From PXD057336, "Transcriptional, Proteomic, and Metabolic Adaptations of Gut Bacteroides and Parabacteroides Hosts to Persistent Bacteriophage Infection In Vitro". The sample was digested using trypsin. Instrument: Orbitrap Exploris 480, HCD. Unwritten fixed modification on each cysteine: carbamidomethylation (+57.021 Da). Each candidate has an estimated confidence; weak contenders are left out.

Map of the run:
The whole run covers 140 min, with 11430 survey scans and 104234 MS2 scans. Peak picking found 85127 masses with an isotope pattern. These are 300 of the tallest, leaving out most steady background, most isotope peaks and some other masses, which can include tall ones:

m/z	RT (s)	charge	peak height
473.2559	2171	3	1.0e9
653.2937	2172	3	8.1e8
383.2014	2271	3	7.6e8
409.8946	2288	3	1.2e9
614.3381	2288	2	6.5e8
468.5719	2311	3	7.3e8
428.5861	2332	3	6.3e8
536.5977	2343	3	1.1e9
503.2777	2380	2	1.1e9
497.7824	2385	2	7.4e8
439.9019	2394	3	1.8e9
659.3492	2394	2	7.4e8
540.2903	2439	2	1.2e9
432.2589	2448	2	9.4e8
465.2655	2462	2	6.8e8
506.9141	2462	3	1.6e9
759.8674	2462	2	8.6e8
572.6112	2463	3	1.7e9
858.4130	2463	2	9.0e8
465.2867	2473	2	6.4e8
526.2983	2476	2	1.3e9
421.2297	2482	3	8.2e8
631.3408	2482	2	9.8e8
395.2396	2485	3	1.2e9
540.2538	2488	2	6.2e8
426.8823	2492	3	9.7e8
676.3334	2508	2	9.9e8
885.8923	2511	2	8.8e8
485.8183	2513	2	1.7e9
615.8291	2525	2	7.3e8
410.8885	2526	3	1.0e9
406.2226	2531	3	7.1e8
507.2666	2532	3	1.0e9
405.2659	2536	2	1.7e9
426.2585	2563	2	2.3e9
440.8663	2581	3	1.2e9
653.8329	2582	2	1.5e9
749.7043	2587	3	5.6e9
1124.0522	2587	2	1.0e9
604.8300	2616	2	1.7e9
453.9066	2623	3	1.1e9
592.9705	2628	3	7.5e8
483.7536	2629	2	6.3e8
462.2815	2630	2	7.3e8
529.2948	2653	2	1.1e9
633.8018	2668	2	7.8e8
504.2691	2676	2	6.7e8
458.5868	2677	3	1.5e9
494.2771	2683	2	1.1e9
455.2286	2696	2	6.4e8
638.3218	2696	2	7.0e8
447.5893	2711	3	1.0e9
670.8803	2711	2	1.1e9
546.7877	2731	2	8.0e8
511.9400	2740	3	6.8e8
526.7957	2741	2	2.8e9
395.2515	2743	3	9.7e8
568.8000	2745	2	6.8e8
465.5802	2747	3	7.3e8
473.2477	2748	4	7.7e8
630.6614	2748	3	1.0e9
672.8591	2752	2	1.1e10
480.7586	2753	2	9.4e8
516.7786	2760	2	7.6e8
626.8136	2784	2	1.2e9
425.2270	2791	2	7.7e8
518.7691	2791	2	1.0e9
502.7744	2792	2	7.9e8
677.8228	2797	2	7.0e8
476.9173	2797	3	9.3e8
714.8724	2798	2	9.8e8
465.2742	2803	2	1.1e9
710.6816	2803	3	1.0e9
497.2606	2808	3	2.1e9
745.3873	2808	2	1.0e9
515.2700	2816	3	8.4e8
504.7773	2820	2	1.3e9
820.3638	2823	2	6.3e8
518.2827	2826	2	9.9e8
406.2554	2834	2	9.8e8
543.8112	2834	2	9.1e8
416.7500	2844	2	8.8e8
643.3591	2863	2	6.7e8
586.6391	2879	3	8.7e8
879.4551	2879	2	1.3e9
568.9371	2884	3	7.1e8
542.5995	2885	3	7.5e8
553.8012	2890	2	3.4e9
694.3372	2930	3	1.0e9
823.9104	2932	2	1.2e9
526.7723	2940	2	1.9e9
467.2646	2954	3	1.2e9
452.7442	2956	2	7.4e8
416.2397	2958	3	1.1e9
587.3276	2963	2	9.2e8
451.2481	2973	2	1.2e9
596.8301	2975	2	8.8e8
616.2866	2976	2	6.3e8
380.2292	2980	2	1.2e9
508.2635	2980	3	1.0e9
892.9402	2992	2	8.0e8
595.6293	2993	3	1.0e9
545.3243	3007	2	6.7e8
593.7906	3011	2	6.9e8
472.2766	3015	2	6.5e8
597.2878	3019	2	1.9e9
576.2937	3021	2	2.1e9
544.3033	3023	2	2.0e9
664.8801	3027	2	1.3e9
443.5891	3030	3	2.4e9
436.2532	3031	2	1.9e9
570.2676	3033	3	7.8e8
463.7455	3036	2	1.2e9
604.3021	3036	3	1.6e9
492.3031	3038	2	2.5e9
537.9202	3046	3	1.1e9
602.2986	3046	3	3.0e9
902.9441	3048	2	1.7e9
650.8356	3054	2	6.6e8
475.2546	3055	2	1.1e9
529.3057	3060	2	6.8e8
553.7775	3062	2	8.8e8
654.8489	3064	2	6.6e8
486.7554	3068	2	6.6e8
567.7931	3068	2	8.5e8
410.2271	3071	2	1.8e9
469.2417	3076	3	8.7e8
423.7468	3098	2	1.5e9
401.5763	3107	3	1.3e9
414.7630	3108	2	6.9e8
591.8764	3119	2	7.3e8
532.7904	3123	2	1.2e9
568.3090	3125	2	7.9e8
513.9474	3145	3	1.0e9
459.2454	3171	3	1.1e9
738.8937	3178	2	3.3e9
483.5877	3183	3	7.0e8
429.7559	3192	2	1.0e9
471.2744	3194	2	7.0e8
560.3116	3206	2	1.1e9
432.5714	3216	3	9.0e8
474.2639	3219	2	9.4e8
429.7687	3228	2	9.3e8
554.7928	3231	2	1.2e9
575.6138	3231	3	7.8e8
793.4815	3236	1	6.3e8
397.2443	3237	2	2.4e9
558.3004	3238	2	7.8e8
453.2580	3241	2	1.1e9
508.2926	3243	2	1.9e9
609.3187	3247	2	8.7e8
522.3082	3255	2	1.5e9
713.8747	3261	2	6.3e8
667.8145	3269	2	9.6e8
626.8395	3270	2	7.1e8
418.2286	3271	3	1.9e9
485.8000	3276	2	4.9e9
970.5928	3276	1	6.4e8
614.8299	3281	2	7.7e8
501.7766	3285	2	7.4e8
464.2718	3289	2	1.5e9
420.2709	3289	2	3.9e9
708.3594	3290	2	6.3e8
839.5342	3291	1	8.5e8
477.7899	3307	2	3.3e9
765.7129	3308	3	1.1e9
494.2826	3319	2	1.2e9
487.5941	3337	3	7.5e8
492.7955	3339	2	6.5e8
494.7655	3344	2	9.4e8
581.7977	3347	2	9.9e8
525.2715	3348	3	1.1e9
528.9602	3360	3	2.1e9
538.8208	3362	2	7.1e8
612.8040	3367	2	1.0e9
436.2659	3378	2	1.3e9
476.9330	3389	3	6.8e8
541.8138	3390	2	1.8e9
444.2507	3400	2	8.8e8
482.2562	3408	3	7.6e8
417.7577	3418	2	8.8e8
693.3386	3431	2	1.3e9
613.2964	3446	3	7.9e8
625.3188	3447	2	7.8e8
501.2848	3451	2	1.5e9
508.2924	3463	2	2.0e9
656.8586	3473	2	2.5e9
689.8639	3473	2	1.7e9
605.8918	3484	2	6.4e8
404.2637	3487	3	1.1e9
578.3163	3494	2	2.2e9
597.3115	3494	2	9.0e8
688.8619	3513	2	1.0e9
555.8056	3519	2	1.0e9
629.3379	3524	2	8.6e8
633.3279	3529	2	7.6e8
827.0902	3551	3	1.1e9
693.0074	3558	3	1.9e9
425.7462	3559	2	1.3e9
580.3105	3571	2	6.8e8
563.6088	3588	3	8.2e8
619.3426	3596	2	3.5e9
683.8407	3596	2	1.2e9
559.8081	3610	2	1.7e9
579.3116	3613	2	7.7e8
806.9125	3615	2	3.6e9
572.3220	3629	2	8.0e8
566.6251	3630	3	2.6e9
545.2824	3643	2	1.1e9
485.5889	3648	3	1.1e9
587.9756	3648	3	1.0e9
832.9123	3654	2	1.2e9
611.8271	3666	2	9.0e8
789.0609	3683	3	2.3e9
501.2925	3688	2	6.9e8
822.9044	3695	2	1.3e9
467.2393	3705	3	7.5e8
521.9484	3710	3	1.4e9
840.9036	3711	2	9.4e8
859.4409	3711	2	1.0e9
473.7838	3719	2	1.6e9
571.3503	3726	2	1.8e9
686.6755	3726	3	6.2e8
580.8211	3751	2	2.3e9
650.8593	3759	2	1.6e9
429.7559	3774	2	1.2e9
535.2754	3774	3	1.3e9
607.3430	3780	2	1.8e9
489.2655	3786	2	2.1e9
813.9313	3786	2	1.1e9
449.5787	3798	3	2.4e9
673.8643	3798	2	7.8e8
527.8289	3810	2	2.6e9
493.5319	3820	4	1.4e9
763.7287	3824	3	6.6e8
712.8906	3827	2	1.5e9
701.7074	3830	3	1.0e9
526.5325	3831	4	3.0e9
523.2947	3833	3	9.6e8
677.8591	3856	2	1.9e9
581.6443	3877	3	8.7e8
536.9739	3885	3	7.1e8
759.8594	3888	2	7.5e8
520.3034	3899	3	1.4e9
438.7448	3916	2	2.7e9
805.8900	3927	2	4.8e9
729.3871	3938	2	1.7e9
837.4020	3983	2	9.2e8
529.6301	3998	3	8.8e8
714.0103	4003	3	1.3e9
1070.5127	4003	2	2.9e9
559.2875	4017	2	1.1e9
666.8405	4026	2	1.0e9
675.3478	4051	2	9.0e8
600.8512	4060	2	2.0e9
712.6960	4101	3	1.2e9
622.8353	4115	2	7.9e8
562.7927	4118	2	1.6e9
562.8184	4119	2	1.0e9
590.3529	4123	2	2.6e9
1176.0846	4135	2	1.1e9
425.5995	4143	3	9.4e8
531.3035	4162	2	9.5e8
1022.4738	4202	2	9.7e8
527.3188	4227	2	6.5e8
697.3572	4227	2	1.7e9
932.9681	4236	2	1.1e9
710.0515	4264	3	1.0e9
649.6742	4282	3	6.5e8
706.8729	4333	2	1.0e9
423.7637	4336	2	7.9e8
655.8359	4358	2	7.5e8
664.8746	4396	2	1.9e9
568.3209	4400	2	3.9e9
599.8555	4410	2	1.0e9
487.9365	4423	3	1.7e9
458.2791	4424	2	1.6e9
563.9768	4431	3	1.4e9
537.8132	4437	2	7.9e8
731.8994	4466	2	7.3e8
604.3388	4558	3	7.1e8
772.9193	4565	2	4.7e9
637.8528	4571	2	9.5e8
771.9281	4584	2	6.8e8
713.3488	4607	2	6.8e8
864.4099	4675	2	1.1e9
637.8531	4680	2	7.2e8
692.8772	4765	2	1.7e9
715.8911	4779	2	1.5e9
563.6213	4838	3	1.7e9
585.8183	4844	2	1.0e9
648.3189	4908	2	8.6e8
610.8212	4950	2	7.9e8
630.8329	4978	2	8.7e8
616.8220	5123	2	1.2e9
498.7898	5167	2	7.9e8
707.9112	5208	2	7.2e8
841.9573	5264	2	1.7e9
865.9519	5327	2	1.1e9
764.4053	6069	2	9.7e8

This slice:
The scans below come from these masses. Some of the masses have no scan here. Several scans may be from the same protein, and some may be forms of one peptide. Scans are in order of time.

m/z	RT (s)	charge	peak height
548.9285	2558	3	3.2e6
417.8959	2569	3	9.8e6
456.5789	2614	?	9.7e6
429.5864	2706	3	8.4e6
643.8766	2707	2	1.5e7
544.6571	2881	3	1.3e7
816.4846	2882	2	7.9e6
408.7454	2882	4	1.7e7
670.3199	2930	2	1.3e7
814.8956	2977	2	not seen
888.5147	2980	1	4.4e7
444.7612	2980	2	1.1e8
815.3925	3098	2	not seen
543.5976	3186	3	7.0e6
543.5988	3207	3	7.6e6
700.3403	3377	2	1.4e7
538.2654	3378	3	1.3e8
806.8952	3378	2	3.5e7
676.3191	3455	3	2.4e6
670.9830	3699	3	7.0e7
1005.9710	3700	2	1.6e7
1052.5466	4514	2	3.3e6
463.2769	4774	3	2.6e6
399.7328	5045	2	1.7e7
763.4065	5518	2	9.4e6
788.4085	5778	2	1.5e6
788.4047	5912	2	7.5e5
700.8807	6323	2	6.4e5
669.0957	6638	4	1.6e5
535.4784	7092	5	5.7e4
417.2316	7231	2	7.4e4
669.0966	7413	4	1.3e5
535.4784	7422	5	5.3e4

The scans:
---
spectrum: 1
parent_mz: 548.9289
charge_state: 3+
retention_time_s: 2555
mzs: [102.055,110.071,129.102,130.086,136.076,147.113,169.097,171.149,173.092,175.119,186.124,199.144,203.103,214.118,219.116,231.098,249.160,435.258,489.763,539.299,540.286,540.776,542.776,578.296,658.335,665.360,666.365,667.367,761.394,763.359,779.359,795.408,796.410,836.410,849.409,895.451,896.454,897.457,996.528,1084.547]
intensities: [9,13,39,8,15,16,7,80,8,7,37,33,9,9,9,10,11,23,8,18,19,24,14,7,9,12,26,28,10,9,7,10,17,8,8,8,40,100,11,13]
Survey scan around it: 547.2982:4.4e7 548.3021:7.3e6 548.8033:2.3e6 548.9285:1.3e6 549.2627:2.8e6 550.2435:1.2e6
Interpretation: NVEM[+15.9949]APTEVVQM[+15.9949]HK - 90%
Protein: Iron-sulfur cluster carrier protein (DWX27_19125, A0AAQ0LK18, Bacteroides intestinalis)
Interpreted peaks:
147.113  y(1)
658.335  y(5)
1084.547  y(9)
542.776  y(9) 2+
578.296  y(10) 2+
214.118  b(2)
129.102  y(1)-H2O
130.086  y(1)-NH3
186.124  a(2)
102.055  immonium E
110.071  immonium H

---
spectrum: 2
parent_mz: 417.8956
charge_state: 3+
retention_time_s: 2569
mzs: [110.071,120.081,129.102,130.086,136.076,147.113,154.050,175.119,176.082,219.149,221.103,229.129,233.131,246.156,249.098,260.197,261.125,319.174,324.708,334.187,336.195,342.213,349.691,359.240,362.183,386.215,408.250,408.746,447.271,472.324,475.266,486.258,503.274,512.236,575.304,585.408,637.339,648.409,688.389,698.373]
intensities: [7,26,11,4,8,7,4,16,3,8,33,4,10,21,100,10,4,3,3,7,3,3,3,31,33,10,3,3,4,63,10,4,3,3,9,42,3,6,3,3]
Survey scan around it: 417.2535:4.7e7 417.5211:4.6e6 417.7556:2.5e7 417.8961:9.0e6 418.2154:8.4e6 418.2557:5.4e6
Interpretation: FVNQDPYLKK - 75% or DKYMLELLAR - 5%
More than one peptide fits the precursor and some of the fragments.
Protein: TonB-dependent receptor (DWZ32_00135, A0AB37MDV7, Bacteroides intestinalis), if the peptide is right
Interpreted peaks (top candidate):
147.113  y(1)
648.409  y(5)
324.708  y(5) 2+
503.274  y(8) 2+
129.102  y(1)-H2O
130.086  y(1)-NH3
229.129  b(2)-H2O
219.149  a(2)
120.081  immonium F
136.076  immonium Y

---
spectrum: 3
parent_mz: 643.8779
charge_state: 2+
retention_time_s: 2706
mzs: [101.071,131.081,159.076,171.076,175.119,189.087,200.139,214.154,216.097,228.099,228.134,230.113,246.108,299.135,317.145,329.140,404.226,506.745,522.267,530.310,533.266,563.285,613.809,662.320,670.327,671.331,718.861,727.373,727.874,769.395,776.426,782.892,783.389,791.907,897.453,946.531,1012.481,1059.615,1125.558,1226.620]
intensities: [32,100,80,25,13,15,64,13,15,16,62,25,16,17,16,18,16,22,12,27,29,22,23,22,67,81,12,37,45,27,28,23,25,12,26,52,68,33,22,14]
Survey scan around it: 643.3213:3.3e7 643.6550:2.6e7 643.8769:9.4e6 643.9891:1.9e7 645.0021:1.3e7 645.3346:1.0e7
Interpretation: NIIGISSGKGGVGK - 60%
Protein: Iron-sulfur cluster carrier protein (DWX27_19125, A0AAQ0LK18, Bacteroides intestinalis), if the peptide is right
Interpreted peaks:
776.426  y(9)
946.531  y(11)
1059.615  y(12)
530.310  y(12) 2+
228.134  b(2)
200.139  a(2)

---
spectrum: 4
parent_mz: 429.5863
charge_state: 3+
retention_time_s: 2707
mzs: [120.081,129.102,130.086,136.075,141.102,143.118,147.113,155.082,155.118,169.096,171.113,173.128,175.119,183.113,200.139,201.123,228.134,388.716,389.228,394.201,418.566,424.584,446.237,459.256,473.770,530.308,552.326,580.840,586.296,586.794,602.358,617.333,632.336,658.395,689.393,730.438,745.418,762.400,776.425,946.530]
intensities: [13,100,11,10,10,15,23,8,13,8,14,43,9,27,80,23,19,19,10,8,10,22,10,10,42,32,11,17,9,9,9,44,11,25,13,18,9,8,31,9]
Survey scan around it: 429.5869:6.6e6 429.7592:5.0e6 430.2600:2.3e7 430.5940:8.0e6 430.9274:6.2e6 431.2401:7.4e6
Interpretation: NIIGISSGKGGVGK - 90%
Protein: Iron-sulfur cluster carrier protein (DWX27_19125, A0AAQ0LK18, Bacteroides intestinalis)
Interpreted peaks:
147.113  y(1)
602.358  y(7)
689.393  y(8)
776.425  y(9)
388.716  y(9) 2+
946.530  y(11)
473.770  y(11) 2+
530.308  y(12) 2+
228.134  b(2)
129.102  y(1)-H2O
130.086  y(1)-NH3
200.139  a(2)

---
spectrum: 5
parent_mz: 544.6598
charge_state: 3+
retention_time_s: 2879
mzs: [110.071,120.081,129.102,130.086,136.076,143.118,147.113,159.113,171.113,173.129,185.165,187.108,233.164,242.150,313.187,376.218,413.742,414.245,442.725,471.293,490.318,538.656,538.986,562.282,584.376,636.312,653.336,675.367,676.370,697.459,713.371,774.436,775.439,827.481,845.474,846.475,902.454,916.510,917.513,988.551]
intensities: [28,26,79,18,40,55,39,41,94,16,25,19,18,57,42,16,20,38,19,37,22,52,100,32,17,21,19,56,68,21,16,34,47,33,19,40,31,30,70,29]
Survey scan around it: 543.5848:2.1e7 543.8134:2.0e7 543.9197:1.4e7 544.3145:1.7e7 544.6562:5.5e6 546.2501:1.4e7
Interpretation: QAARPEPGKLLPQVK - 90%
Protein: Iron-sulfur cluster carrier protein (DWX27_19125, A0AAQ0LK18, Bacteroides intestinalis)
Interpreted peaks:
147.113  y(1)
471.293  y(4)
584.376  y(5)
697.459  y(6)
490.318  y(9) 2+
653.336  b(6)
129.102  y(1)-H2O
130.086  y(1)-NH3
636.312  b(6)-NH3
538.656  parent-H2O 3+
538.986  parent-NH3 3+
Probably mixed in: VAAAVLADGTAK [z=2] - b(2) 171.113, b(3) 242.150, b(4) 313.187, y(4) 376.218, y(6) 562.282, y(7) 675.367, y(8) 774.436, y(9) 845.474, y(10) 916.510

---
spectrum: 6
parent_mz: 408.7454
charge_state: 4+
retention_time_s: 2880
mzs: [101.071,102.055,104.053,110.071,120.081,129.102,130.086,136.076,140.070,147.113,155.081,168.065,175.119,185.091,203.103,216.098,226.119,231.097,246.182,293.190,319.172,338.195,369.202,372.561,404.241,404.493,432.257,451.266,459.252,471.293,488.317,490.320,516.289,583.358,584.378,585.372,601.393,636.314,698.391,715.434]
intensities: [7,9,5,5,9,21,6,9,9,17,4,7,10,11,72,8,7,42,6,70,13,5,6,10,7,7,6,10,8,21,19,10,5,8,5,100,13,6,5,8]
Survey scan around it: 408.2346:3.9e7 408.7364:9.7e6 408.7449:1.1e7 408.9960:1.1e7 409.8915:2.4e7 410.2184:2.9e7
Same neutral mass as scan 5, at another charge and at about the same time. Recurring here: scan 5's y(1), y(4), y(5) and y(9) 2+.
Interpretation: QAARPEPGKLLPQVK - 90%
Protein: Iron-sulfur cluster carrier protein (DWX27_19125, A0AAQ0LK18, Bacteroides intestinalis)
Interpreted peaks:
147.113  y(1)
246.182  y(2)
471.293  y(4)
584.378  y(5)
490.320  y(9) 2+
129.102  y(1)-H2O
130.086  y(1)-NH3
636.314  b(6)-NH3
459.252  b(9)-H2O 2+
516.289  b(10)-NH3 2+
101.071  a(1)
404.241  parent-H2O 4+
404.493  parent-NH3 4+
102.055  immonium E

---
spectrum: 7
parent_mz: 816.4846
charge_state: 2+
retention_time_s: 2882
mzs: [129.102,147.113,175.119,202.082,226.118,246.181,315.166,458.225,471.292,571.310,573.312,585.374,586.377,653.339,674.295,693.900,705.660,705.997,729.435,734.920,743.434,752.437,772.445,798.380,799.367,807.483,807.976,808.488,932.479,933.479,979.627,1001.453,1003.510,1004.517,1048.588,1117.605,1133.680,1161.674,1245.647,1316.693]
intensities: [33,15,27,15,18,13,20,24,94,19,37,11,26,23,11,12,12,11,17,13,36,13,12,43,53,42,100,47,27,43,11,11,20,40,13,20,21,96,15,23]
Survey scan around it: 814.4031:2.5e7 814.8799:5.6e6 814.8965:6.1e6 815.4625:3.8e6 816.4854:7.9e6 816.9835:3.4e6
The same neutral mass as scan 6, in a different charge state and at about the same time. Recurring here: that scan's y(1), y(2) and y(4).
Interpretation: QAARPEPGKLLPQVK - 90%
Protein: Iron-sulfur cluster carrier protein (DWX27_19125, A0AAQ0LK18, Bacteroides intestinalis)
Interpreted peaks:
147.113  y(1)
246.181  y(2)
471.292  y(4)
979.627  y(9)
653.339  b(6)
1048.588  b(10)
1161.674  b(11)
693.900  b(13) 2+
743.434  b(14) 2+
129.102  y(1)-H2O
734.920  b(14)-NH3 2+
1133.680  a(11)
807.483  parent-H2O 2+
807.976  parent-NH3 2+
226.118  int(PQ)

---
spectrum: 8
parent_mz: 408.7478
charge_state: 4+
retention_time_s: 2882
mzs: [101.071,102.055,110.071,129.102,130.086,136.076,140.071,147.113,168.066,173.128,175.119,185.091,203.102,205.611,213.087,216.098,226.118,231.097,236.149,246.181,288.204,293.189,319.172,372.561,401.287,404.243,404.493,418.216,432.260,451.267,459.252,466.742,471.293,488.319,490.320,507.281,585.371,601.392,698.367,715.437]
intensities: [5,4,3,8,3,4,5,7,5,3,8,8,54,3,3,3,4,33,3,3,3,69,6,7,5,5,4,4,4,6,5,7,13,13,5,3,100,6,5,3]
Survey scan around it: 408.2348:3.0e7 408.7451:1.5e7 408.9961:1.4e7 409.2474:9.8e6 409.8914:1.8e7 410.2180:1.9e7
Same neutral mass as scan 5, in a different charge state and at about the same time. Shared peaks include that scan's y(1), y(4) and y(9) 2+.
Interpretation: QAARPEPGKLLPQVK - 90%
Protein: Iron-sulfur cluster carrier protein (DWX27_19125, A0AAQ0LK18, Bacteroides intestinalis)
Interpreted peaks:
147.113  y(1)
246.181  y(2)
471.293  y(4)
236.149  y(4) 2+
490.320  y(9) 2+
129.102  y(1)-H2O
130.086  y(1)-NH3
205.611  b(4)-NH3 2+
459.252  b(9)-H2O 2+
101.071  a(1)
404.243  parent-H2O 4+
404.493  parent-NH3 4+
102.055  immonium E

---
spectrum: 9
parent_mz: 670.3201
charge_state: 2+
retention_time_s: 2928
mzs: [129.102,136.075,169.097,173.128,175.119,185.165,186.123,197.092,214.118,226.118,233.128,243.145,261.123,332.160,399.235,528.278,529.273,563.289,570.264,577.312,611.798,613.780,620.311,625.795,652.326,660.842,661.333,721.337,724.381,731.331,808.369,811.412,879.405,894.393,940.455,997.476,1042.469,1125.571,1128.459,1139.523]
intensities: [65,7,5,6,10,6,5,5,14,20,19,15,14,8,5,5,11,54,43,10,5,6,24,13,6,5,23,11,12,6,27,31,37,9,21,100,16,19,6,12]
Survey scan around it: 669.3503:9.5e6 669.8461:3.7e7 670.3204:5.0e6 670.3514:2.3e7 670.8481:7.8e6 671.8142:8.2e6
Interpretation: ISPYASGNNFGGR - 99%
Protein: TonB-dependent receptor (DWZ32_00135, A0AB37MDV7, Bacteroides intestinalis)
Interpreted peaks:
175.119  y(1)
721.337  y(7)
808.369  y(8)
879.405  y(9)
1042.469  y(10)
1139.523  y(11)
570.264  y(11) 2+
613.780  y(12) 2+
173.128  a(2)
332.160  int(PYA)
136.075  immonium Y
Probably mixed in: VNKGESFSMLAR [z=2] - b(2) 214.118, b(4) 399.235, b(5) 528.278, y(5) 577.312, y(6) 724.381, y(7) 811.412, y(8) 940.455, y(9) 997.476, y(10) 1125.571

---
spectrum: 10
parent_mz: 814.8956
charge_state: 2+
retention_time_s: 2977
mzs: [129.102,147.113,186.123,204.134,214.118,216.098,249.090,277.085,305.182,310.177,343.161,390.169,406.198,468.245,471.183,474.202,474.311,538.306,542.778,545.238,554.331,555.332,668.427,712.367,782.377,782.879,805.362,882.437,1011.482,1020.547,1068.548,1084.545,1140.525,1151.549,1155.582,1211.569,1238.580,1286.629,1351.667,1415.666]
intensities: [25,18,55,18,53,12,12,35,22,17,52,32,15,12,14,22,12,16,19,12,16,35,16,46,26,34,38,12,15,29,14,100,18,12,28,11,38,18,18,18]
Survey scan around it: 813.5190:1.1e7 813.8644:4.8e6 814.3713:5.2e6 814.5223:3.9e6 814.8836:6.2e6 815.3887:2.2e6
Against scan 1, this peptide measures about 15.99 Da lighter. The peaks in common include that scan's b(2), y(1), y(9) and y(9) 2+.
Interpretation: NVEMAPTEVVQM[+15.9949]HK - 90%
Protein: Iron-sulfur cluster carrier protein (DWX27_19125, A0AAQ0LK18, Bacteroides intestinalis)
Interpreted peaks:
147.113  y(1)
1084.545  y(9)
542.778  y(9) 2+
1155.582  y(10)
1286.629  y(11)
1415.666  y(12)
214.118  b(2)
343.161  b(3)
474.202  b(4)
545.238  b(5)
129.102  y(1)-H2O
1020.547  y(9)-CH4SO
186.123  a(2)
Probably mixed in: M[+15.9949]EISNTSHPFYTGK [z=2] - y(2) 204.134, b(2) 277.085, y(3) 305.182, b(3) 390.169, y(4) 468.245, y(6) 712.367, y(10) 1151.549, y(11) 1238.580, y(12) 1351.667

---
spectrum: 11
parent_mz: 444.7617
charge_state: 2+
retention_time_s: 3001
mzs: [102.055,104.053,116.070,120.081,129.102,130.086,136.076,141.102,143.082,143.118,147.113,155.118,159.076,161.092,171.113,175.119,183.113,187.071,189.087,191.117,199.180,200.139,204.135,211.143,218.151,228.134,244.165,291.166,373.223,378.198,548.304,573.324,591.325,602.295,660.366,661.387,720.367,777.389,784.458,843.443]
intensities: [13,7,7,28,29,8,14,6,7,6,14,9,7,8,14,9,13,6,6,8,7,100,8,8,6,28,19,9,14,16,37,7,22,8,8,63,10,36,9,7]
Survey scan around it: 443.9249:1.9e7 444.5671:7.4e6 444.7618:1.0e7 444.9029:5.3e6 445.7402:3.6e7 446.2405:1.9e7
Against scan 4, the neutral mass is about 398.23 Da lighter. Recurring here: that scan's b(2) and y(1). Moved by the same mass: that scan's y(7) to 204.135 (y(2) here), y(8) to 291.166 (y(3) here), y(9) to 378.198 (y(4) here), y(11) to 548.304 (y(6) here).
Interpretation: NIIGISSGK - 99%
Protein: Iron-sulfur cluster carrier protein (DWX27_19125, A0AAQ0LK18, Bacteroides intestinalis)
Interpreted peaks:
147.113  y(1)
204.135  y(2)
291.166  y(3)
378.198  y(4)
548.304  y(6)
661.387  y(7)
228.134  b(2)
129.102  y(1)-H2O
130.086  y(1)-NH3
200.139  a(2)
143.118  int(IG-CO)
171.113  int(IG)

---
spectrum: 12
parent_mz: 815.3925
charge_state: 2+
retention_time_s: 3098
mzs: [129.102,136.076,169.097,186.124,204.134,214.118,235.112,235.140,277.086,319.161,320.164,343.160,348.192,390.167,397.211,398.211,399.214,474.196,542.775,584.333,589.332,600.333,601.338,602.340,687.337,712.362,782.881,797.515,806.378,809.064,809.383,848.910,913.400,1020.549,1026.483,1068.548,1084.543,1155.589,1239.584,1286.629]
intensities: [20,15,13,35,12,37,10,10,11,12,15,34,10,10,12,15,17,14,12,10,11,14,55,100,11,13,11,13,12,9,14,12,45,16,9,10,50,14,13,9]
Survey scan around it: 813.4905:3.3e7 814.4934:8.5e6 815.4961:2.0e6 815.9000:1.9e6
Interpretation: NVEMAPTEVVQM[+15.9949]HK with an M+1 precursor - 75%
Protein: Iron-sulfur cluster carrier protein (DWX27_19125, A0AAQ0LK18, Bacteroides intestinalis), if the peptide is right
Interpreted peaks:
1084.543  y(9)
542.775  y(9) 2+
1155.589  y(10)
1286.629  y(11)
214.118  b(2)
343.160  b(3)
474.196  b(4)
129.102  y(1)-H2O
1020.549  y(9)-CH4SO
186.124  a(2)
806.378  parent-NH3 2+

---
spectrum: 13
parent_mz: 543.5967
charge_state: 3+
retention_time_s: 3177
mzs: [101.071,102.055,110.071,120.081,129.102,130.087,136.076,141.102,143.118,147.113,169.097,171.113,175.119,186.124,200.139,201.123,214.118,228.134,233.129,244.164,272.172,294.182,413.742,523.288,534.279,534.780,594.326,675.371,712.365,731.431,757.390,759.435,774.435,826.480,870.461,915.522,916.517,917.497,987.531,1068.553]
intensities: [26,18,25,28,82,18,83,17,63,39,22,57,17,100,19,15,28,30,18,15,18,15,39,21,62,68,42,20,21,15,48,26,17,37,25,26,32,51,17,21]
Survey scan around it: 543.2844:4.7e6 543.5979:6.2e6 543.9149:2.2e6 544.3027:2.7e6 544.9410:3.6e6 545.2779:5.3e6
Relative to scan 1, the neutral mass is about 16.00 Da lighter. Shared peaks include scan 1's b(2) and y(1). Shifted by that mass, divided by the ion's charge: scan 1's y(9) to 1068.553, y(9) 2+ to 534.780.
Interpretation: NVEM[+15.9949]APTEVVQMHK - 90%
Protein: Iron-sulfur cluster carrier protein (DWX27_19125, A0AAQ0LK18, Bacteroides intestinalis)
Interpreted peaks:
147.113  y(1)
870.461  y(7)
1068.553  y(9)
534.780  y(9) 2+
214.118  b(2)
129.102  y(1)-H2O
130.087  y(1)-NH3
186.124  a(2)
101.071  immonium Q
102.055  immonium E
110.071  immonium H

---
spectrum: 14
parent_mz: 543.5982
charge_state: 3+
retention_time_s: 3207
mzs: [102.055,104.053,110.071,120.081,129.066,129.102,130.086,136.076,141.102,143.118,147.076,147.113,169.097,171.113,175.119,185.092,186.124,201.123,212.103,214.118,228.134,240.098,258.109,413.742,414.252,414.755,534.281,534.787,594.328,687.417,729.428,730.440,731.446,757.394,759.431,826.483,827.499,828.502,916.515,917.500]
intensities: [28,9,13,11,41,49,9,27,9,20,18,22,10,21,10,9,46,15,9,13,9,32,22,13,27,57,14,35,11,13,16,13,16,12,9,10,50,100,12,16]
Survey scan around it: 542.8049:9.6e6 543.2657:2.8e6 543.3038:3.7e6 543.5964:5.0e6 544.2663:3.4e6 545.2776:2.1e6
Interpretation: NVEM[+15.9949]APTEVVQMHK - 30% or NVEMAPTEVVQM[+15.9949]HK - 30%
The site of the modification is ambiguous.
Protein: Iron-sulfur cluster carrier protein (DWX27_19125, A0AAQ0LK18, Bacteroides intestinalis), if the peptide is right
Interpreted peaks (top candidate):
147.113  y(1)
534.787  y(9) 2+
214.118  b(2)
129.102  y(1)-H2O
130.086  y(1)-NH3
186.124  a(2)
102.055  immonium E
104.053  immonium M
110.071  immonium H

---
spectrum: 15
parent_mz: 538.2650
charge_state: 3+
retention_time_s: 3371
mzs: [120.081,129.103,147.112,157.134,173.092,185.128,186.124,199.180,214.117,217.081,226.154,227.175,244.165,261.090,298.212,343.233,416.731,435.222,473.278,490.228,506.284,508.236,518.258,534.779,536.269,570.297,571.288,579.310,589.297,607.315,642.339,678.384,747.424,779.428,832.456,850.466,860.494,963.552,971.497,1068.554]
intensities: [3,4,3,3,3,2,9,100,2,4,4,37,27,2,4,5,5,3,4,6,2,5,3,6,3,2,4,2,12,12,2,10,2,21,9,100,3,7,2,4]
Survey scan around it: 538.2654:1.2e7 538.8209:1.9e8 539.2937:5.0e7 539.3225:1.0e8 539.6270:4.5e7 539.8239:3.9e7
Compared with scan 13, the neutral mass is about 16.00 Da lighter. Shared peaks include scan 13's b(2), y(1), y(9) and y(9) 2+.
Interpretation: NVEMAPTEVVQMHK - 90%
Protein: Iron-sulfur cluster carrier protein (DWX27_19125, A0AAQ0LK18, Bacteroides intestinalis)
Interpreted peaks:
147.112  y(1)
642.339  y(5)
971.497  y(8)
1068.554  y(9)
534.779  y(9) 2+
570.297  y(10) 2+
214.117  b(2)
129.103  y(1)-H2O
186.124  a(2)
Probably mixed in: LIATATYVPK [z=2] - b(2) 227.175, y(2) 244.165, b(3) 298.212, y(3) 343.233, y(6) 678.384, y(7) 779.428, y(8) 850.466, y(9) 963.552

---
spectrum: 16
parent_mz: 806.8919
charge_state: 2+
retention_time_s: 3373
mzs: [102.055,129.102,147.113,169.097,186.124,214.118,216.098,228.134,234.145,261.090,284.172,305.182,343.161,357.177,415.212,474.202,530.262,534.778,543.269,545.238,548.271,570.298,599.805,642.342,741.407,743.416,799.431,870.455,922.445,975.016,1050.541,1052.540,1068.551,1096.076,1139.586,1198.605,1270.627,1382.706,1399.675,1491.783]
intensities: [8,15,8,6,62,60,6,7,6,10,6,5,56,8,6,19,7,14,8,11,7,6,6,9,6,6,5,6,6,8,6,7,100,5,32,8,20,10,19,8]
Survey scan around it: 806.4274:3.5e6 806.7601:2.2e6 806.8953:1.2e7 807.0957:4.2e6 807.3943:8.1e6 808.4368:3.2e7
The same neutral mass as scan 15, in a different charge state and at about the same time. Shared peaks include that scan's b(2), y(1), y(5), y(9), y(9) 2+ and y(10) 2+.
Interpretation: NVEMAPTEVVQMHK - 99%
Protein: Iron-sulfur cluster carrier protein (DWX27_19125, A0AAQ0LK18, Bacteroides intestinalis)
Interpreted peaks:
147.113  y(1)
284.172  y(2)
415.212  y(3)
543.269  y(4)
642.342  y(5)
741.407  y(6)
870.455  y(7)
1068.551  y(9)
534.778  y(9) 2+
1139.586  y(10)
570.298  y(10) 2+
1270.627  y(11)
1399.675  y(12)
214.118  b(2)
343.161  b(3)
474.202  b(4)
545.238  b(5)
129.102  y(1)-H2O
1050.541  y(9)-H2O
186.124  a(2)
169.097  int(AP)
228.134  int(VQ)
261.090  int(EM)
102.055  immonium E

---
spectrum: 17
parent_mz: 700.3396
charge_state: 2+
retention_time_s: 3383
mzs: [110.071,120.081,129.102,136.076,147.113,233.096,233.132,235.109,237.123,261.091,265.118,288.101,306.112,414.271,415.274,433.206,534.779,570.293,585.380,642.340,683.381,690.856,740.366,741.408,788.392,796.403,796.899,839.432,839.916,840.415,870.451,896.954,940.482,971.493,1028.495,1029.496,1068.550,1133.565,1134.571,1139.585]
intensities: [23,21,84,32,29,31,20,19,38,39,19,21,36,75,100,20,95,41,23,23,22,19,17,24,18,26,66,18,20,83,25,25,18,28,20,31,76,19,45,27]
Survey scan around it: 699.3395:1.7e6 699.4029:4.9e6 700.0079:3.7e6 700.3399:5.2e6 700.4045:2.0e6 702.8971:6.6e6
Relative to scan 16, the neutral mass is about 213.10 Da lighter. The two peak together, so the shorter may have broken off the longer in the ion source. The peaks in common include scan 16's y(1), y(5), y(6), y(7), y(9), y(9) 2+, y(10) and y(10) 2+. Shifted by that mass: that scan's b(4) to 261.091 (b(2) here).
Interpretation: EMAPTEVVQMHK - 99%
Protein: Iron-sulfur cluster carrier protein (DWX27_19125, A0AAQ0LK18, Bacteroides intestinalis)
Interpreted peaks:
147.113  y(1)
642.340  y(5)
741.408  y(6)
870.451  y(7)
971.493  y(8)
1068.550  y(9)
534.779  y(9) 2+
1139.585  y(10)
570.293  y(10) 2+
261.091  b(2)
129.102  y(1)-H2O
233.096  a(2)
110.071  immonium H

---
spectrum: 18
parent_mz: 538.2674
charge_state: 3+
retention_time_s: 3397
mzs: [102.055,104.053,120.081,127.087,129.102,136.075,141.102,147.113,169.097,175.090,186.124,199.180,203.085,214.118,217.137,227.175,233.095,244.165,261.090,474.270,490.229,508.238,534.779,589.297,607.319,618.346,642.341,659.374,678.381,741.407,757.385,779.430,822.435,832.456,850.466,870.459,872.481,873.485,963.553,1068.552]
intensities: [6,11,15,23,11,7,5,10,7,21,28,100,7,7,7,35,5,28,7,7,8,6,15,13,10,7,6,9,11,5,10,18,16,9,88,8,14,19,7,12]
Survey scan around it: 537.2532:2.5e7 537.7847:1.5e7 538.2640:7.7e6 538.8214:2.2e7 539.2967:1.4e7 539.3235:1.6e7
Same precursor as scan 15 and at about the same time. Recurring here: scan 15's b(2), y(1), y(5), y(9) and y(9) 2+.
Interpretation: NVEMAPTEVVQMHK - 90%
Protein: Iron-sulfur cluster carrier protein (DWX27_19125, A0AAQ0LK18, Bacteroides intestinalis)
Interpreted peaks:
147.113  y(1)
642.341  y(5)
741.407  y(6)
1068.552  y(9)
534.779  y(9) 2+
214.118  b(2)
129.102  y(1)-H2O
186.124  a(2)
102.055  immonium E
104.053  immonium M
Probably mixed in: LIATATYVPK [z=2] - b(2) 227.175, y(2) 244.165, y(6) 678.381, y(7) 779.430, y(8) 850.466, y(9) 963.553

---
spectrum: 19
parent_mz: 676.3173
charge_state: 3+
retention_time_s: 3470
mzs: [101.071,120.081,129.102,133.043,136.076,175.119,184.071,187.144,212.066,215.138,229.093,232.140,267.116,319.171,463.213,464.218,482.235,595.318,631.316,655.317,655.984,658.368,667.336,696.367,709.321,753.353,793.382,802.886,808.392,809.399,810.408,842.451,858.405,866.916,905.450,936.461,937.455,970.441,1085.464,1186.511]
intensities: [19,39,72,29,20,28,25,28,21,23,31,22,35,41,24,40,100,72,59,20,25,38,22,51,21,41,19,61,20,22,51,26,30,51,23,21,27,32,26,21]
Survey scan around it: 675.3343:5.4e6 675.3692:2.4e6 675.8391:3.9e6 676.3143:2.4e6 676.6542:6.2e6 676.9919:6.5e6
Interpretation: M[+15.9949]FQVEDARPYAENVEGR - 90%
Protein: Iron-sulfur cluster carrier protein (DWX27_19125, A0AAQ0LK18, Bacteroides intestinalis)
Interpreted peaks:
175.119  y(1)
232.140  y(2)
631.316  y(11) 2+
753.353  y(13) 2+
802.886  y(14) 2+
866.916  y(15) 2+
858.405  y(15)-NH3 2+
267.116  a(2)
101.071  immonium Q
120.081  immonium F
136.076  immonium Y
Probably mixed in: NNGAKPFLTDCNTLYSGR [z=3] - b(2) 229.093, y(3) 319.171, y(4) 482.235, y(5) 595.318, y(6) 696.367, y(7) 810.408, b(8) 842.451, y(8) 970.441, y(9) 1085.464, y(10) 1186.511

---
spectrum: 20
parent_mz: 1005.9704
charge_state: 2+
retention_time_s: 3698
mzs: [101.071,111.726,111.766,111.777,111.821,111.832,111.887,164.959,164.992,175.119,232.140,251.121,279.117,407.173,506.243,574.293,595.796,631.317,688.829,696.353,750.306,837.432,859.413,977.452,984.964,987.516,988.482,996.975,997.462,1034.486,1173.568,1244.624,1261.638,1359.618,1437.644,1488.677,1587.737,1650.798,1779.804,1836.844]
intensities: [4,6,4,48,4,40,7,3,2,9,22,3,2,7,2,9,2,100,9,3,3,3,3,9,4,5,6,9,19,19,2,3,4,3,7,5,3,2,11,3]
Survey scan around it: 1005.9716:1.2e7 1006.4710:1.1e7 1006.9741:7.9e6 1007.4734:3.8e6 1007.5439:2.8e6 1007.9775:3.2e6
Compared with scan 19, this peptide measures about 16.00 Da lighter. Recurring here: that scan's y(1), y(2) and y(11) 2+.
Interpretation: MFQVEDARPYAENVEGR - 99%
Protein: Iron-sulfur cluster carrier protein (DWX27_19125, A0AAQ0LK18, Bacteroides intestinalis)
Interpreted peaks:
175.119  y(1)
232.140  y(2)
574.293  y(5)
1034.486  y(9)
595.796  y(10) 2+
1261.638  y(11)
631.317  y(11) 2+
688.829  y(12) 2+
279.117  b(2)
407.173  b(3)
506.243  b(4)
750.306  b(6)
977.452  b(8)
1437.644  b(12)
1779.804  b(15)
1836.844  b(16)
1173.568  y(10)-NH3
1359.618  y(12)-NH3
1488.677  y(13)-NH3
1587.737  y(14)-NH3
251.121  a(2)
996.975  parent-H2O 2+
997.462  parent-NH3 2+
101.071  immonium Q

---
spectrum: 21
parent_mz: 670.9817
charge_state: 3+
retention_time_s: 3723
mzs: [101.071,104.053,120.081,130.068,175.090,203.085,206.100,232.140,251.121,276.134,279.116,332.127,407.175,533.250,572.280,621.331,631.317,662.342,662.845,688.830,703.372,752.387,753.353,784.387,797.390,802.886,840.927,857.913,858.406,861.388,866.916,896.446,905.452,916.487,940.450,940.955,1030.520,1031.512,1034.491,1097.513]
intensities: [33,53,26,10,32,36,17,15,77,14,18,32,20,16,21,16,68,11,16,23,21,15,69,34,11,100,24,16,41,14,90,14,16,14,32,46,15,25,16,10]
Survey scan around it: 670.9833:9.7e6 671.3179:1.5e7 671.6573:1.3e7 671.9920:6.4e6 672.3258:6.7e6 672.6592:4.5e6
The same neutral mass as scan 20, at another charge and at about the same time. Recurring here: scan 20's b(2), b(3), y(2), y(9), y(11) 2+ and y(12) 2+.
Interpretation: MFQVEDARPYAENVEGR - 99%
Protein: Iron-sulfur cluster carrier protein (DWX27_19125, A0AAQ0LK18, Bacteroides intestinalis)
Interpreted peaks:
232.140  y(2)
1034.491  y(9)
631.317  y(11) 2+
688.830  y(12) 2+
753.353  y(13) 2+
802.886  y(14) 2+
866.916  y(15) 2+
940.450  y(16) 2+
279.116  b(2)
407.175  b(3)
857.913  y(15)-H2O 2+
858.406  y(15)-NH3 2+
251.121  a(2)
276.134  int(FQ)
101.071  immonium Q
104.053  immonium M
120.081  immonium F
940.955  y(16) 2+ 13C

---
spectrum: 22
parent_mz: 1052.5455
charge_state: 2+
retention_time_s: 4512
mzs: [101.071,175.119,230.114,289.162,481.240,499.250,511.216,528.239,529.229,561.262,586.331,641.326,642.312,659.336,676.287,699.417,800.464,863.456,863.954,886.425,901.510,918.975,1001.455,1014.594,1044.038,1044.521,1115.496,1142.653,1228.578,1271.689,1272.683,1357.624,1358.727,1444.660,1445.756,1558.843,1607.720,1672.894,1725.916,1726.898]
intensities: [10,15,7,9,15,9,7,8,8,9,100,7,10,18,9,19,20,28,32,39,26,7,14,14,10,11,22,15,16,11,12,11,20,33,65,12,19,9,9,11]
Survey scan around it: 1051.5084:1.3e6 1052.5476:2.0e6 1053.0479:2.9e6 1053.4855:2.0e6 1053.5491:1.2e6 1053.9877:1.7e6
Interpretation: TGATTNISSEQLTTLPSINR - 99%
Protein: TonB-dependent receptor (DWZ32_00135, A0AB37MDV7, Bacteroides intestinalis)
Interpreted peaks:
175.119  y(1)
289.162  y(2)
586.331  y(5)
699.417  y(6)
800.464  y(7)
901.510  y(8)
1014.594  y(9)
1142.653  y(10)
1271.689  y(11)
1358.727  y(12)
1445.756  y(13)
1558.843  y(14)
1672.894  y(15)
230.114  b(3)
659.336  b(7)
528.239  b(6)-H2O
529.229  b(6)-NH3
641.326  b(7)-H2O
642.312  b(7)-NH3
1044.038  parent-NH3 2+
101.071  immonium Q
1272.683  y(11) 13C
Probably mixed in: ELANAYSELNDPLDQEER [z=2] - b(5) 499.250, y(4) 561.262, y(5) 676.287, y(7) 886.425, y(8) 1001.455, y(9) 1115.496, y(10) 1228.578, y(11) 1357.624, y(12) 1444.660, y(13) 1607.720

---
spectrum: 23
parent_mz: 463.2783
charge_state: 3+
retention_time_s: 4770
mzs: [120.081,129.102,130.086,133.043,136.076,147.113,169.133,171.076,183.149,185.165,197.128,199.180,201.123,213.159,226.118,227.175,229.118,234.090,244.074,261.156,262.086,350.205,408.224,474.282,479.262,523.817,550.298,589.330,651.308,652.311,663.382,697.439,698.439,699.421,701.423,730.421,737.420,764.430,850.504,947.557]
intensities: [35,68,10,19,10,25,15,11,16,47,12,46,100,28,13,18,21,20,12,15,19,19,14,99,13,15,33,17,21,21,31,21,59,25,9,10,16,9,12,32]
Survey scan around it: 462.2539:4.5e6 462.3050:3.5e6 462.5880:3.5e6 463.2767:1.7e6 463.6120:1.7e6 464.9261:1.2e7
Interpretation: DLIVPIEKYGIK - 99%
Protein: Iron-sulfur cluster carrier protein (DWX27_19125, A0AAQ0LK18, Bacteroides intestinalis)
Interpreted peaks:
147.113  y(1)
737.420  y(6)
850.504  y(7)
947.557  y(8)
474.282  y(8) 2+
523.817  y(9) 2+
229.118  b(2)
129.102  y(1)-H2O
130.086  y(1)-NH3
201.123  a(2)
136.076  immonium Y

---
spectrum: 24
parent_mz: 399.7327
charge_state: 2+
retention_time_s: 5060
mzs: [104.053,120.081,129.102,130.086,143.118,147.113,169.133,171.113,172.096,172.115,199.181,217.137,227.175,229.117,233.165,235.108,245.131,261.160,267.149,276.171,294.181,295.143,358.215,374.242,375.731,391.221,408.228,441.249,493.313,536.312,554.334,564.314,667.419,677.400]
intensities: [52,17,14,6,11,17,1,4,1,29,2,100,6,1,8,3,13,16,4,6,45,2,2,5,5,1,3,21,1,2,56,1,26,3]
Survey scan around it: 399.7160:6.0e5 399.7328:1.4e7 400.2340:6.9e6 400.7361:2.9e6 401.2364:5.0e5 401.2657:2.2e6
Interpretation: no peptide assigned

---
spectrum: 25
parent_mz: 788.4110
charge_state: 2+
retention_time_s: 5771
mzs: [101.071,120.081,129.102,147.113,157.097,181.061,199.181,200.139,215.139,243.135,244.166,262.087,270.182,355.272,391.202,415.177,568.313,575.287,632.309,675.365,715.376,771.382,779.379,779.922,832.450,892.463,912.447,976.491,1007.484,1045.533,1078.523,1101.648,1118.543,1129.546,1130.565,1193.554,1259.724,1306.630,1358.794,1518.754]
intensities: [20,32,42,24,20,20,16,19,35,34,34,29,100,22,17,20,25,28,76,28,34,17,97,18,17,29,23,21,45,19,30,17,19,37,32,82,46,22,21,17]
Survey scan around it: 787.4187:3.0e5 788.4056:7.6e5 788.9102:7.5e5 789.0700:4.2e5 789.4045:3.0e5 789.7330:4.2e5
Interpretation: VGLLDADIFGPSM[+15.9949]PK - 99%
Protein: Iron-sulfur cluster carrier protein (DWX27_19125, A0AAQ0LK18, Bacteroides intestinalis)
Interpreted peaks:
147.113  y(1)
244.166  y(2)
391.202  y(3)
575.287  y(5)
632.309  y(6)
779.379  y(7)
892.463  y(8)
1007.484  y(9)
1078.523  y(10)
1193.554  y(11)
1306.630  y(12)
157.097  b(2)
270.182  b(3)
568.313  y(6)-CH4SO
715.376  y(7)-CH4SO
129.102  a(2)
120.081  immonium F

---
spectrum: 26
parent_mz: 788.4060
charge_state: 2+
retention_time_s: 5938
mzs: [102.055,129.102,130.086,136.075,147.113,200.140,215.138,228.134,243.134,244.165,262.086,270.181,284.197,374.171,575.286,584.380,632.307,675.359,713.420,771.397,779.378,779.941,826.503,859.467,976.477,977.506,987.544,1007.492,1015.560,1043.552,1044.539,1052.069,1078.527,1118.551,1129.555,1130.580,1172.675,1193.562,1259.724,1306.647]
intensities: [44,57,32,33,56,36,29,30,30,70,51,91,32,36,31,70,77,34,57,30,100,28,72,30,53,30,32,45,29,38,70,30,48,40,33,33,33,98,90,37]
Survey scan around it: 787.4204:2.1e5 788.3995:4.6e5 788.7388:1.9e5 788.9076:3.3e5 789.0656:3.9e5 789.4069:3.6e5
Same precursor as scan 25, but 3 min later. Recurring here: scan 25's y(2), y(5), y(6), y(7), y(9), y(10), y(11) and y(12).
Interpretation: VGLLDADIFGPSM[+15.9949]PK - 99%
Protein: Iron-sulfur cluster carrier protein (DWX27_19125, A0AAQ0LK18, Bacteroides intestinalis)
Interpreted peaks:
147.113  y(1)
244.165  y(2)
575.286  y(5)
632.307  y(6)
779.378  y(7)
1007.492  y(9)
1078.527  y(10)
1193.562  y(11)
1306.647  y(12)
270.181  b(3)
130.086  y(1)-NH3
374.171  y(3)-NH3
1129.555  y(11)-CH4SO
129.102  a(2)
284.197  int(GLL)

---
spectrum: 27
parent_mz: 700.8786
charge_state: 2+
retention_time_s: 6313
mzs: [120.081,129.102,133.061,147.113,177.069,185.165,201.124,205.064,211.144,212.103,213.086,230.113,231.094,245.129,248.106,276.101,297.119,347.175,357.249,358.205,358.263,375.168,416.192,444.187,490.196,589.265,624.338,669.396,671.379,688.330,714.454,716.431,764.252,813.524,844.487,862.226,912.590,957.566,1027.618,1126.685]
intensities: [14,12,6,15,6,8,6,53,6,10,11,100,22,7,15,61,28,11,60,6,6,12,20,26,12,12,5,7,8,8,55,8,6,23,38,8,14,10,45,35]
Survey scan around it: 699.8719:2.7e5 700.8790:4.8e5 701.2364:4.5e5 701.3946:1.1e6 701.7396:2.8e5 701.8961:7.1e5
Interpretation: [-17.0265]-QANFIGAGINAITK - 90%
Protein: TonB-dependent receptor (DWZ32_00135, A0AB37MDV7, Bacteroides intestinalis)
Interpreted peaks:
147.113  y(1)
716.431  y(7)
844.487  y(9)
957.566  y(10)
297.119  b(3)
444.187  b(4)
129.102  y(1)-H2O
416.192  a(4)
120.081  immonium F
Probably mixed in: M[+15.9949]GAVDVVPFIPIK [z=2] - b(2) 205.064, b(3) 276.101, y(3) 357.249, b(4) 375.168, b(5) 490.196, b(6) 589.265, b(7) 688.330, y(6) 714.454, y(7) 813.524, y(8) 912.590, y(9) 1027.618, y(10) 1126.685

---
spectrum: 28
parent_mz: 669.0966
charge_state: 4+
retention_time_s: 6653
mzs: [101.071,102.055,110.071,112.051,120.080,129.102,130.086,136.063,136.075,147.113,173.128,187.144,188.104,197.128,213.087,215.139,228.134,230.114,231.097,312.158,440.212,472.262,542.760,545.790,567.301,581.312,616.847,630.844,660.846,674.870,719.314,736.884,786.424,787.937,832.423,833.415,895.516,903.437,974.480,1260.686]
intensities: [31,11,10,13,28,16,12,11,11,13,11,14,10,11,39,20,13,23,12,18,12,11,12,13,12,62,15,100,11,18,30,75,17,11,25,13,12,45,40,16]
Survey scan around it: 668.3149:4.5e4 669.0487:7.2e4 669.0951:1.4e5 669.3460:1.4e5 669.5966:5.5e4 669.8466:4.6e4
Interpretation: KGEGIHHIAFAVPDVQAALNEAEEK - 90%
Protein: Methylmalonyl-CoA epimerase (mce, A0A4S2ERF3, Parabacteroides distasonis)
Interpreted peaks:
147.113  y(1)
719.314  y(6)
903.437  y(8)
974.480  y(9)
472.262  b(9) 2+
545.790  b(10) 2+
581.312  b(11) 2+
1260.686  b(12)
630.844  b(12) 2+
736.884  b(14) 2+
786.424  b(15) 2+
567.301  b(16) 3+
129.102  y(1)-H2O
130.086  y(1)-NH3
542.760  y(10)-H2O 2+
197.128  int(VP)
213.087  int(PD)
228.134  int(VQ)
312.158  int(VPD)
440.212  int(PDVQ)
101.071  immonium Q
102.055  immonium E
110.071  immonium H
120.080  immonium F

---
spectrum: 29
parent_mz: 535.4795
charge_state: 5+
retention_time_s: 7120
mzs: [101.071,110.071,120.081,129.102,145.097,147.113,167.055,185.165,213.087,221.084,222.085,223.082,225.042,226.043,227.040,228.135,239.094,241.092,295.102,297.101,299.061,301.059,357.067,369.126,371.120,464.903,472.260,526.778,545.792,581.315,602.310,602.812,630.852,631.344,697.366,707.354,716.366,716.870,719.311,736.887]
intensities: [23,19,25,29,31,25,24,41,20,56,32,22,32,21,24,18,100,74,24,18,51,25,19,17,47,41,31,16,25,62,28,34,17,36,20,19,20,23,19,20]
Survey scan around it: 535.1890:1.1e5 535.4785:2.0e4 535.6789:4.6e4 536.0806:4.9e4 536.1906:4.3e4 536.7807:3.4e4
Same neutral mass as scan 28, in a different charge state, but 8 min later. The peaks in common include that scan's b(9) 2+, b(10) 2+, b(11) 2+, b(12) 2+, b(14) 2+, y(1) and y(6).
Interpretation: KGEGIHHIAFAVPDVQAALNEAEEK - 90%
Protein: Methylmalonyl-CoA epimerase (mce, A0A4S2ERF3, Parabacteroides distasonis)
Interpreted peaks:
147.113  y(1)
719.311  y(6)
707.354  y(13) 2+
472.260  b(9) 2+
545.792  b(10) 2+
581.315  b(11) 2+
630.852  b(12) 2+
736.887  b(14) 2+
129.102  y(1)-H2O
101.071  immonium Q
110.071  immonium H
120.081  immonium F

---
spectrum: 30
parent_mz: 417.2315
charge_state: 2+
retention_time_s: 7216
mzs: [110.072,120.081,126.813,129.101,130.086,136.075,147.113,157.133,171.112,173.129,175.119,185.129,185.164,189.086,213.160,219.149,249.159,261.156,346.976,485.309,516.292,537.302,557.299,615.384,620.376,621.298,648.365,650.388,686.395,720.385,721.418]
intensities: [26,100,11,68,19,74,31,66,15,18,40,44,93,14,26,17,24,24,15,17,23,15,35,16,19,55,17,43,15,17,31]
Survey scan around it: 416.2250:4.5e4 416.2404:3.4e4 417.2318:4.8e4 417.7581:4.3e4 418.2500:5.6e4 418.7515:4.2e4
Interpretation: IVVM[+15.9949]NNK - 75%
Protein: Thiamine pyrophosphate-binding protein (K0H07_25410, A0AAW4ZEN0, Bacteroides thetaiotaomicron), if the peptide is right
Interpreted peaks:
147.113  y(1)
261.156  y(2)
621.298  y(5)
213.160  b(2)
129.101  y(1)-H2O
130.086  y(1)-NH3
185.164  a(2)

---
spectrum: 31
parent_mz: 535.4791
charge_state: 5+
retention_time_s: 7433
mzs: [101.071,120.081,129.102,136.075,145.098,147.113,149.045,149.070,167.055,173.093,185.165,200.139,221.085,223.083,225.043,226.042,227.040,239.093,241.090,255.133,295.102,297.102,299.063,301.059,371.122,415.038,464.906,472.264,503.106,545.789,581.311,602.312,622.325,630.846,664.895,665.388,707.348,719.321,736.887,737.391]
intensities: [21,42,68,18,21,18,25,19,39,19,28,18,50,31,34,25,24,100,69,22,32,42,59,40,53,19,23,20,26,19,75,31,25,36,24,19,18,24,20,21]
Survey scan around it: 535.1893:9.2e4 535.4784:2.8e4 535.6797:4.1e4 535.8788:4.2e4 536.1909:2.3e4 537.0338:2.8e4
The same neutral mass as scan 28, in a different charge state, but 13 min later. Shared peaks include that scan's b(9) 2+, b(10) 2+, b(11) 2+, b(12) 2+, b(14) 2+, y(1) and y(6).
Interpretation: KGEGIHHIAFAVPDVQAALNEAEEK - 90%
Protein: Methylmalonyl-CoA epimerase (mce, A0A4S2ERF3, Parabacteroides distasonis)
Interpreted peaks:
147.113  y(1)
719.321  y(6)
707.348  y(13) 2+
622.325  b(6)
472.264  b(9) 2+
545.789  b(10) 2+
581.311  b(11) 2+
630.846  b(12) 2+
736.887  b(14) 2+
129.102  y(1)-H2O
101.071  immonium Q
120.081  immonium F
737.391  b(14) 2+ 13C

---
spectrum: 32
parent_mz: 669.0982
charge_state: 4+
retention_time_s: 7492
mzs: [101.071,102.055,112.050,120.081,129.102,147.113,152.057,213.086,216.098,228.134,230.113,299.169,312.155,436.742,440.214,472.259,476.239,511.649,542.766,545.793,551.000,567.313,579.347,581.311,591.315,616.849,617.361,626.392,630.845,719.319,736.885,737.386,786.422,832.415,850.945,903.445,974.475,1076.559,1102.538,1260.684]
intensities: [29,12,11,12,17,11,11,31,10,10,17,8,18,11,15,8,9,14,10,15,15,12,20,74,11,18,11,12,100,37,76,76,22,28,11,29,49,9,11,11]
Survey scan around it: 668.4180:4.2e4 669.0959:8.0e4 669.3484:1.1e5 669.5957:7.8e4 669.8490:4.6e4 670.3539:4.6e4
The same neutral mass as scan 29, in a different charge state, but 6 min later. Shared peaks include scan 29's b(9) 2+, b(10) 2+, b(11) 2+, b(12) 2+, b(14) 2+, y(1) and y(6).
Interpretation: KGEGIHHIAFAVPDVQAALNEAEEK - 99%
Protein: Methylmalonyl-CoA epimerase (mce, A0A4S2ERF3, Parabacteroides distasonis)
Interpreted peaks:
147.113  y(1)
476.239  y(4)
719.319  y(6)
832.415  y(7)
903.445  y(8)
974.475  y(9)
1102.538  y(10)
436.742  b(8) 2+
472.259  b(9) 2+
545.793  b(10) 2+
581.311  b(11) 2+
1260.684  b(12)
630.845  b(12) 2+
736.885  b(14) 2+
786.422  b(15) 2+
129.102  y(1)-H2O
542.766  y(10)-H2O 2+
213.086  int(PD)
228.134  int(VQ)
299.169  int(VQA)
312.155  int(VPD)
440.214  int(PDVQ)
101.071  immonium Q
102.055  immonium E
120.081  immonium F
737.386  b(14) 2+ 13C

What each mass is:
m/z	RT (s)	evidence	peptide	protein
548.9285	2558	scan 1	NVEM[+15.9949]APTEVVQM[+15.9949]HK	Iron-sulfur cluster carrier protein (A0AAQ0LK18)
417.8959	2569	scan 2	FVNQDPYLKK (uncertain)	TonB-dependent receptor (A0AB37MDV7), if the peptide is right
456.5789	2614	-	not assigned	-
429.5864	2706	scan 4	NIIGISSGKGGVGK	Iron-sulfur cluster carrier protein (A0AAQ0LK18)
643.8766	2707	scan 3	NIIGISSGKGGVGK (uncertain)	Iron-sulfur cluster carrier protein (A0AAQ0LK18), if the peptide is right
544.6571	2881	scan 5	QAARPEPGKLLPQVK	Iron-sulfur cluster carrier protein (A0AAQ0LK18)
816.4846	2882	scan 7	QAARPEPGKLLPQVK	Iron-sulfur cluster carrier protein (A0AAQ0LK18)
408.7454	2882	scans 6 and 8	QAARPEPGKLLPQVK	Iron-sulfur cluster carrier protein (A0AAQ0LK18)
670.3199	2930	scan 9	ISPYASGNNFGGR	TonB-dependent receptor (A0AB37MDV7)
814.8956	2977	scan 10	NVEMAPTEVVQM[+15.9949]HK	Iron-sulfur cluster carrier protein (A0AAQ0LK18)
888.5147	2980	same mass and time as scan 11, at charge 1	NIIGISSGK	Iron-sulfur cluster carrier protein (A0AAQ0LK18)
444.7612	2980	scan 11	NIIGISSGK	Iron-sulfur cluster carrier protein (A0AAQ0LK18)
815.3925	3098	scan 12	NVEMAPTEVVQM[+15.9949]HK with an M+1 precursor (uncertain)	Iron-sulfur cluster carrier protein (A0AAQ0LK18), if the peptide is right
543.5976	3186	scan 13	NVEM[+15.9949]APTEVVQMHK	Iron-sulfur cluster carrier protein (A0AAQ0LK18)
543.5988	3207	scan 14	NVEM[+15.9949]APTEVVQMHK (only a guess)	Iron-sulfur cluster carrier protein (A0AAQ0LK18), if the peptide is right
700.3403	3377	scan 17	EMAPTEVVQMHK	Iron-sulfur cluster carrier protein (A0AAQ0LK18)
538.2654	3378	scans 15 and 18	NVEMAPTEVVQMHK	Iron-sulfur cluster carrier protein (A0AAQ0LK18)
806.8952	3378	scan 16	NVEMAPTEVVQMHK	Iron-sulfur cluster carrier protein (A0AAQ0LK18)
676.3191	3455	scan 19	M[+15.9949]FQVEDARPYAENVEGR	Iron-sulfur cluster carrier protein (A0AAQ0LK18)
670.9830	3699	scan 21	MFQVEDARPYAENVEGR	Iron-sulfur cluster carrier protein (A0AAQ0LK18)
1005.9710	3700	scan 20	MFQVEDARPYAENVEGR	Iron-sulfur cluster carrier protein (A0AAQ0LK18)
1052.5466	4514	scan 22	TGATTNISSEQLTTLPSINR	TonB-dependent receptor (A0AB37MDV7)
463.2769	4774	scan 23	DLIVPIEKYGIK	Iron-sulfur cluster carrier protein (A0AAQ0LK18)
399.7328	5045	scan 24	not assigned	-
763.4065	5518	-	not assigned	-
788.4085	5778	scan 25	VGLLDADIFGPSM[+15.9949]PK	Iron-sulfur cluster carrier protein (A0AAQ0LK18)
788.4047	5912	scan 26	VGLLDADIFGPSM[+15.9949]PK	Iron-sulfur cluster carrier protein (A0AAQ0LK18)
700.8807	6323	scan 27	[-17.0265]-QANFIGAGINAITK	TonB-dependent receptor (A0AB37MDV7)
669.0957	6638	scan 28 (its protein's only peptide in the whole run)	KGEGIHHIAFAVPDVQAALNEAEEK	mce (rests on one peptide)
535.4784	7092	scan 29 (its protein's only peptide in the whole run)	KGEGIHHIAFAVPDVQAALNEAEEK	mce (rests on one peptide)
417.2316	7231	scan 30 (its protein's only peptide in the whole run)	IVVM[+15.9949]NNK (uncertain)	Thiamine pyrophosphate-binding protein (A0AAW4ZEN0), if the peptide is right (rests on one peptide)
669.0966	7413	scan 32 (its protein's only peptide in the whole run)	KGEGIHHIAFAVPDVQAALNEAEEK	mce (rests on one peptide)
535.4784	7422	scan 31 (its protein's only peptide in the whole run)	KGEGIHHIAFAVPDVQAALNEAEEK	mce (rests on one peptide)

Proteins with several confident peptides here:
- Scans 1, 4, 5, 6, 7, 8, 10, 11, 13, 15, 16, 17, 18, 19, 20, 21, 23, 25 and 26: 8 peptides of Iron-sulfur cluster carrier protein (DWX27_19125, A0AAQ0LK18, Bacteroides intestinalis). These scans cover residues 84-112, 130-173 and 353-366 of its 366 residues. Scans 3, 12 and 14 may belong here too.
- Scans 9, 22 and 27: 3 peptides of TonB-dependent receptor (DWZ32_00135, A0AB37MDV7, Bacteroides intestinalis). These scans cover residues 131-150, 158-170 and 220-233 of its 1090 residues. Scan 2 may belong here too.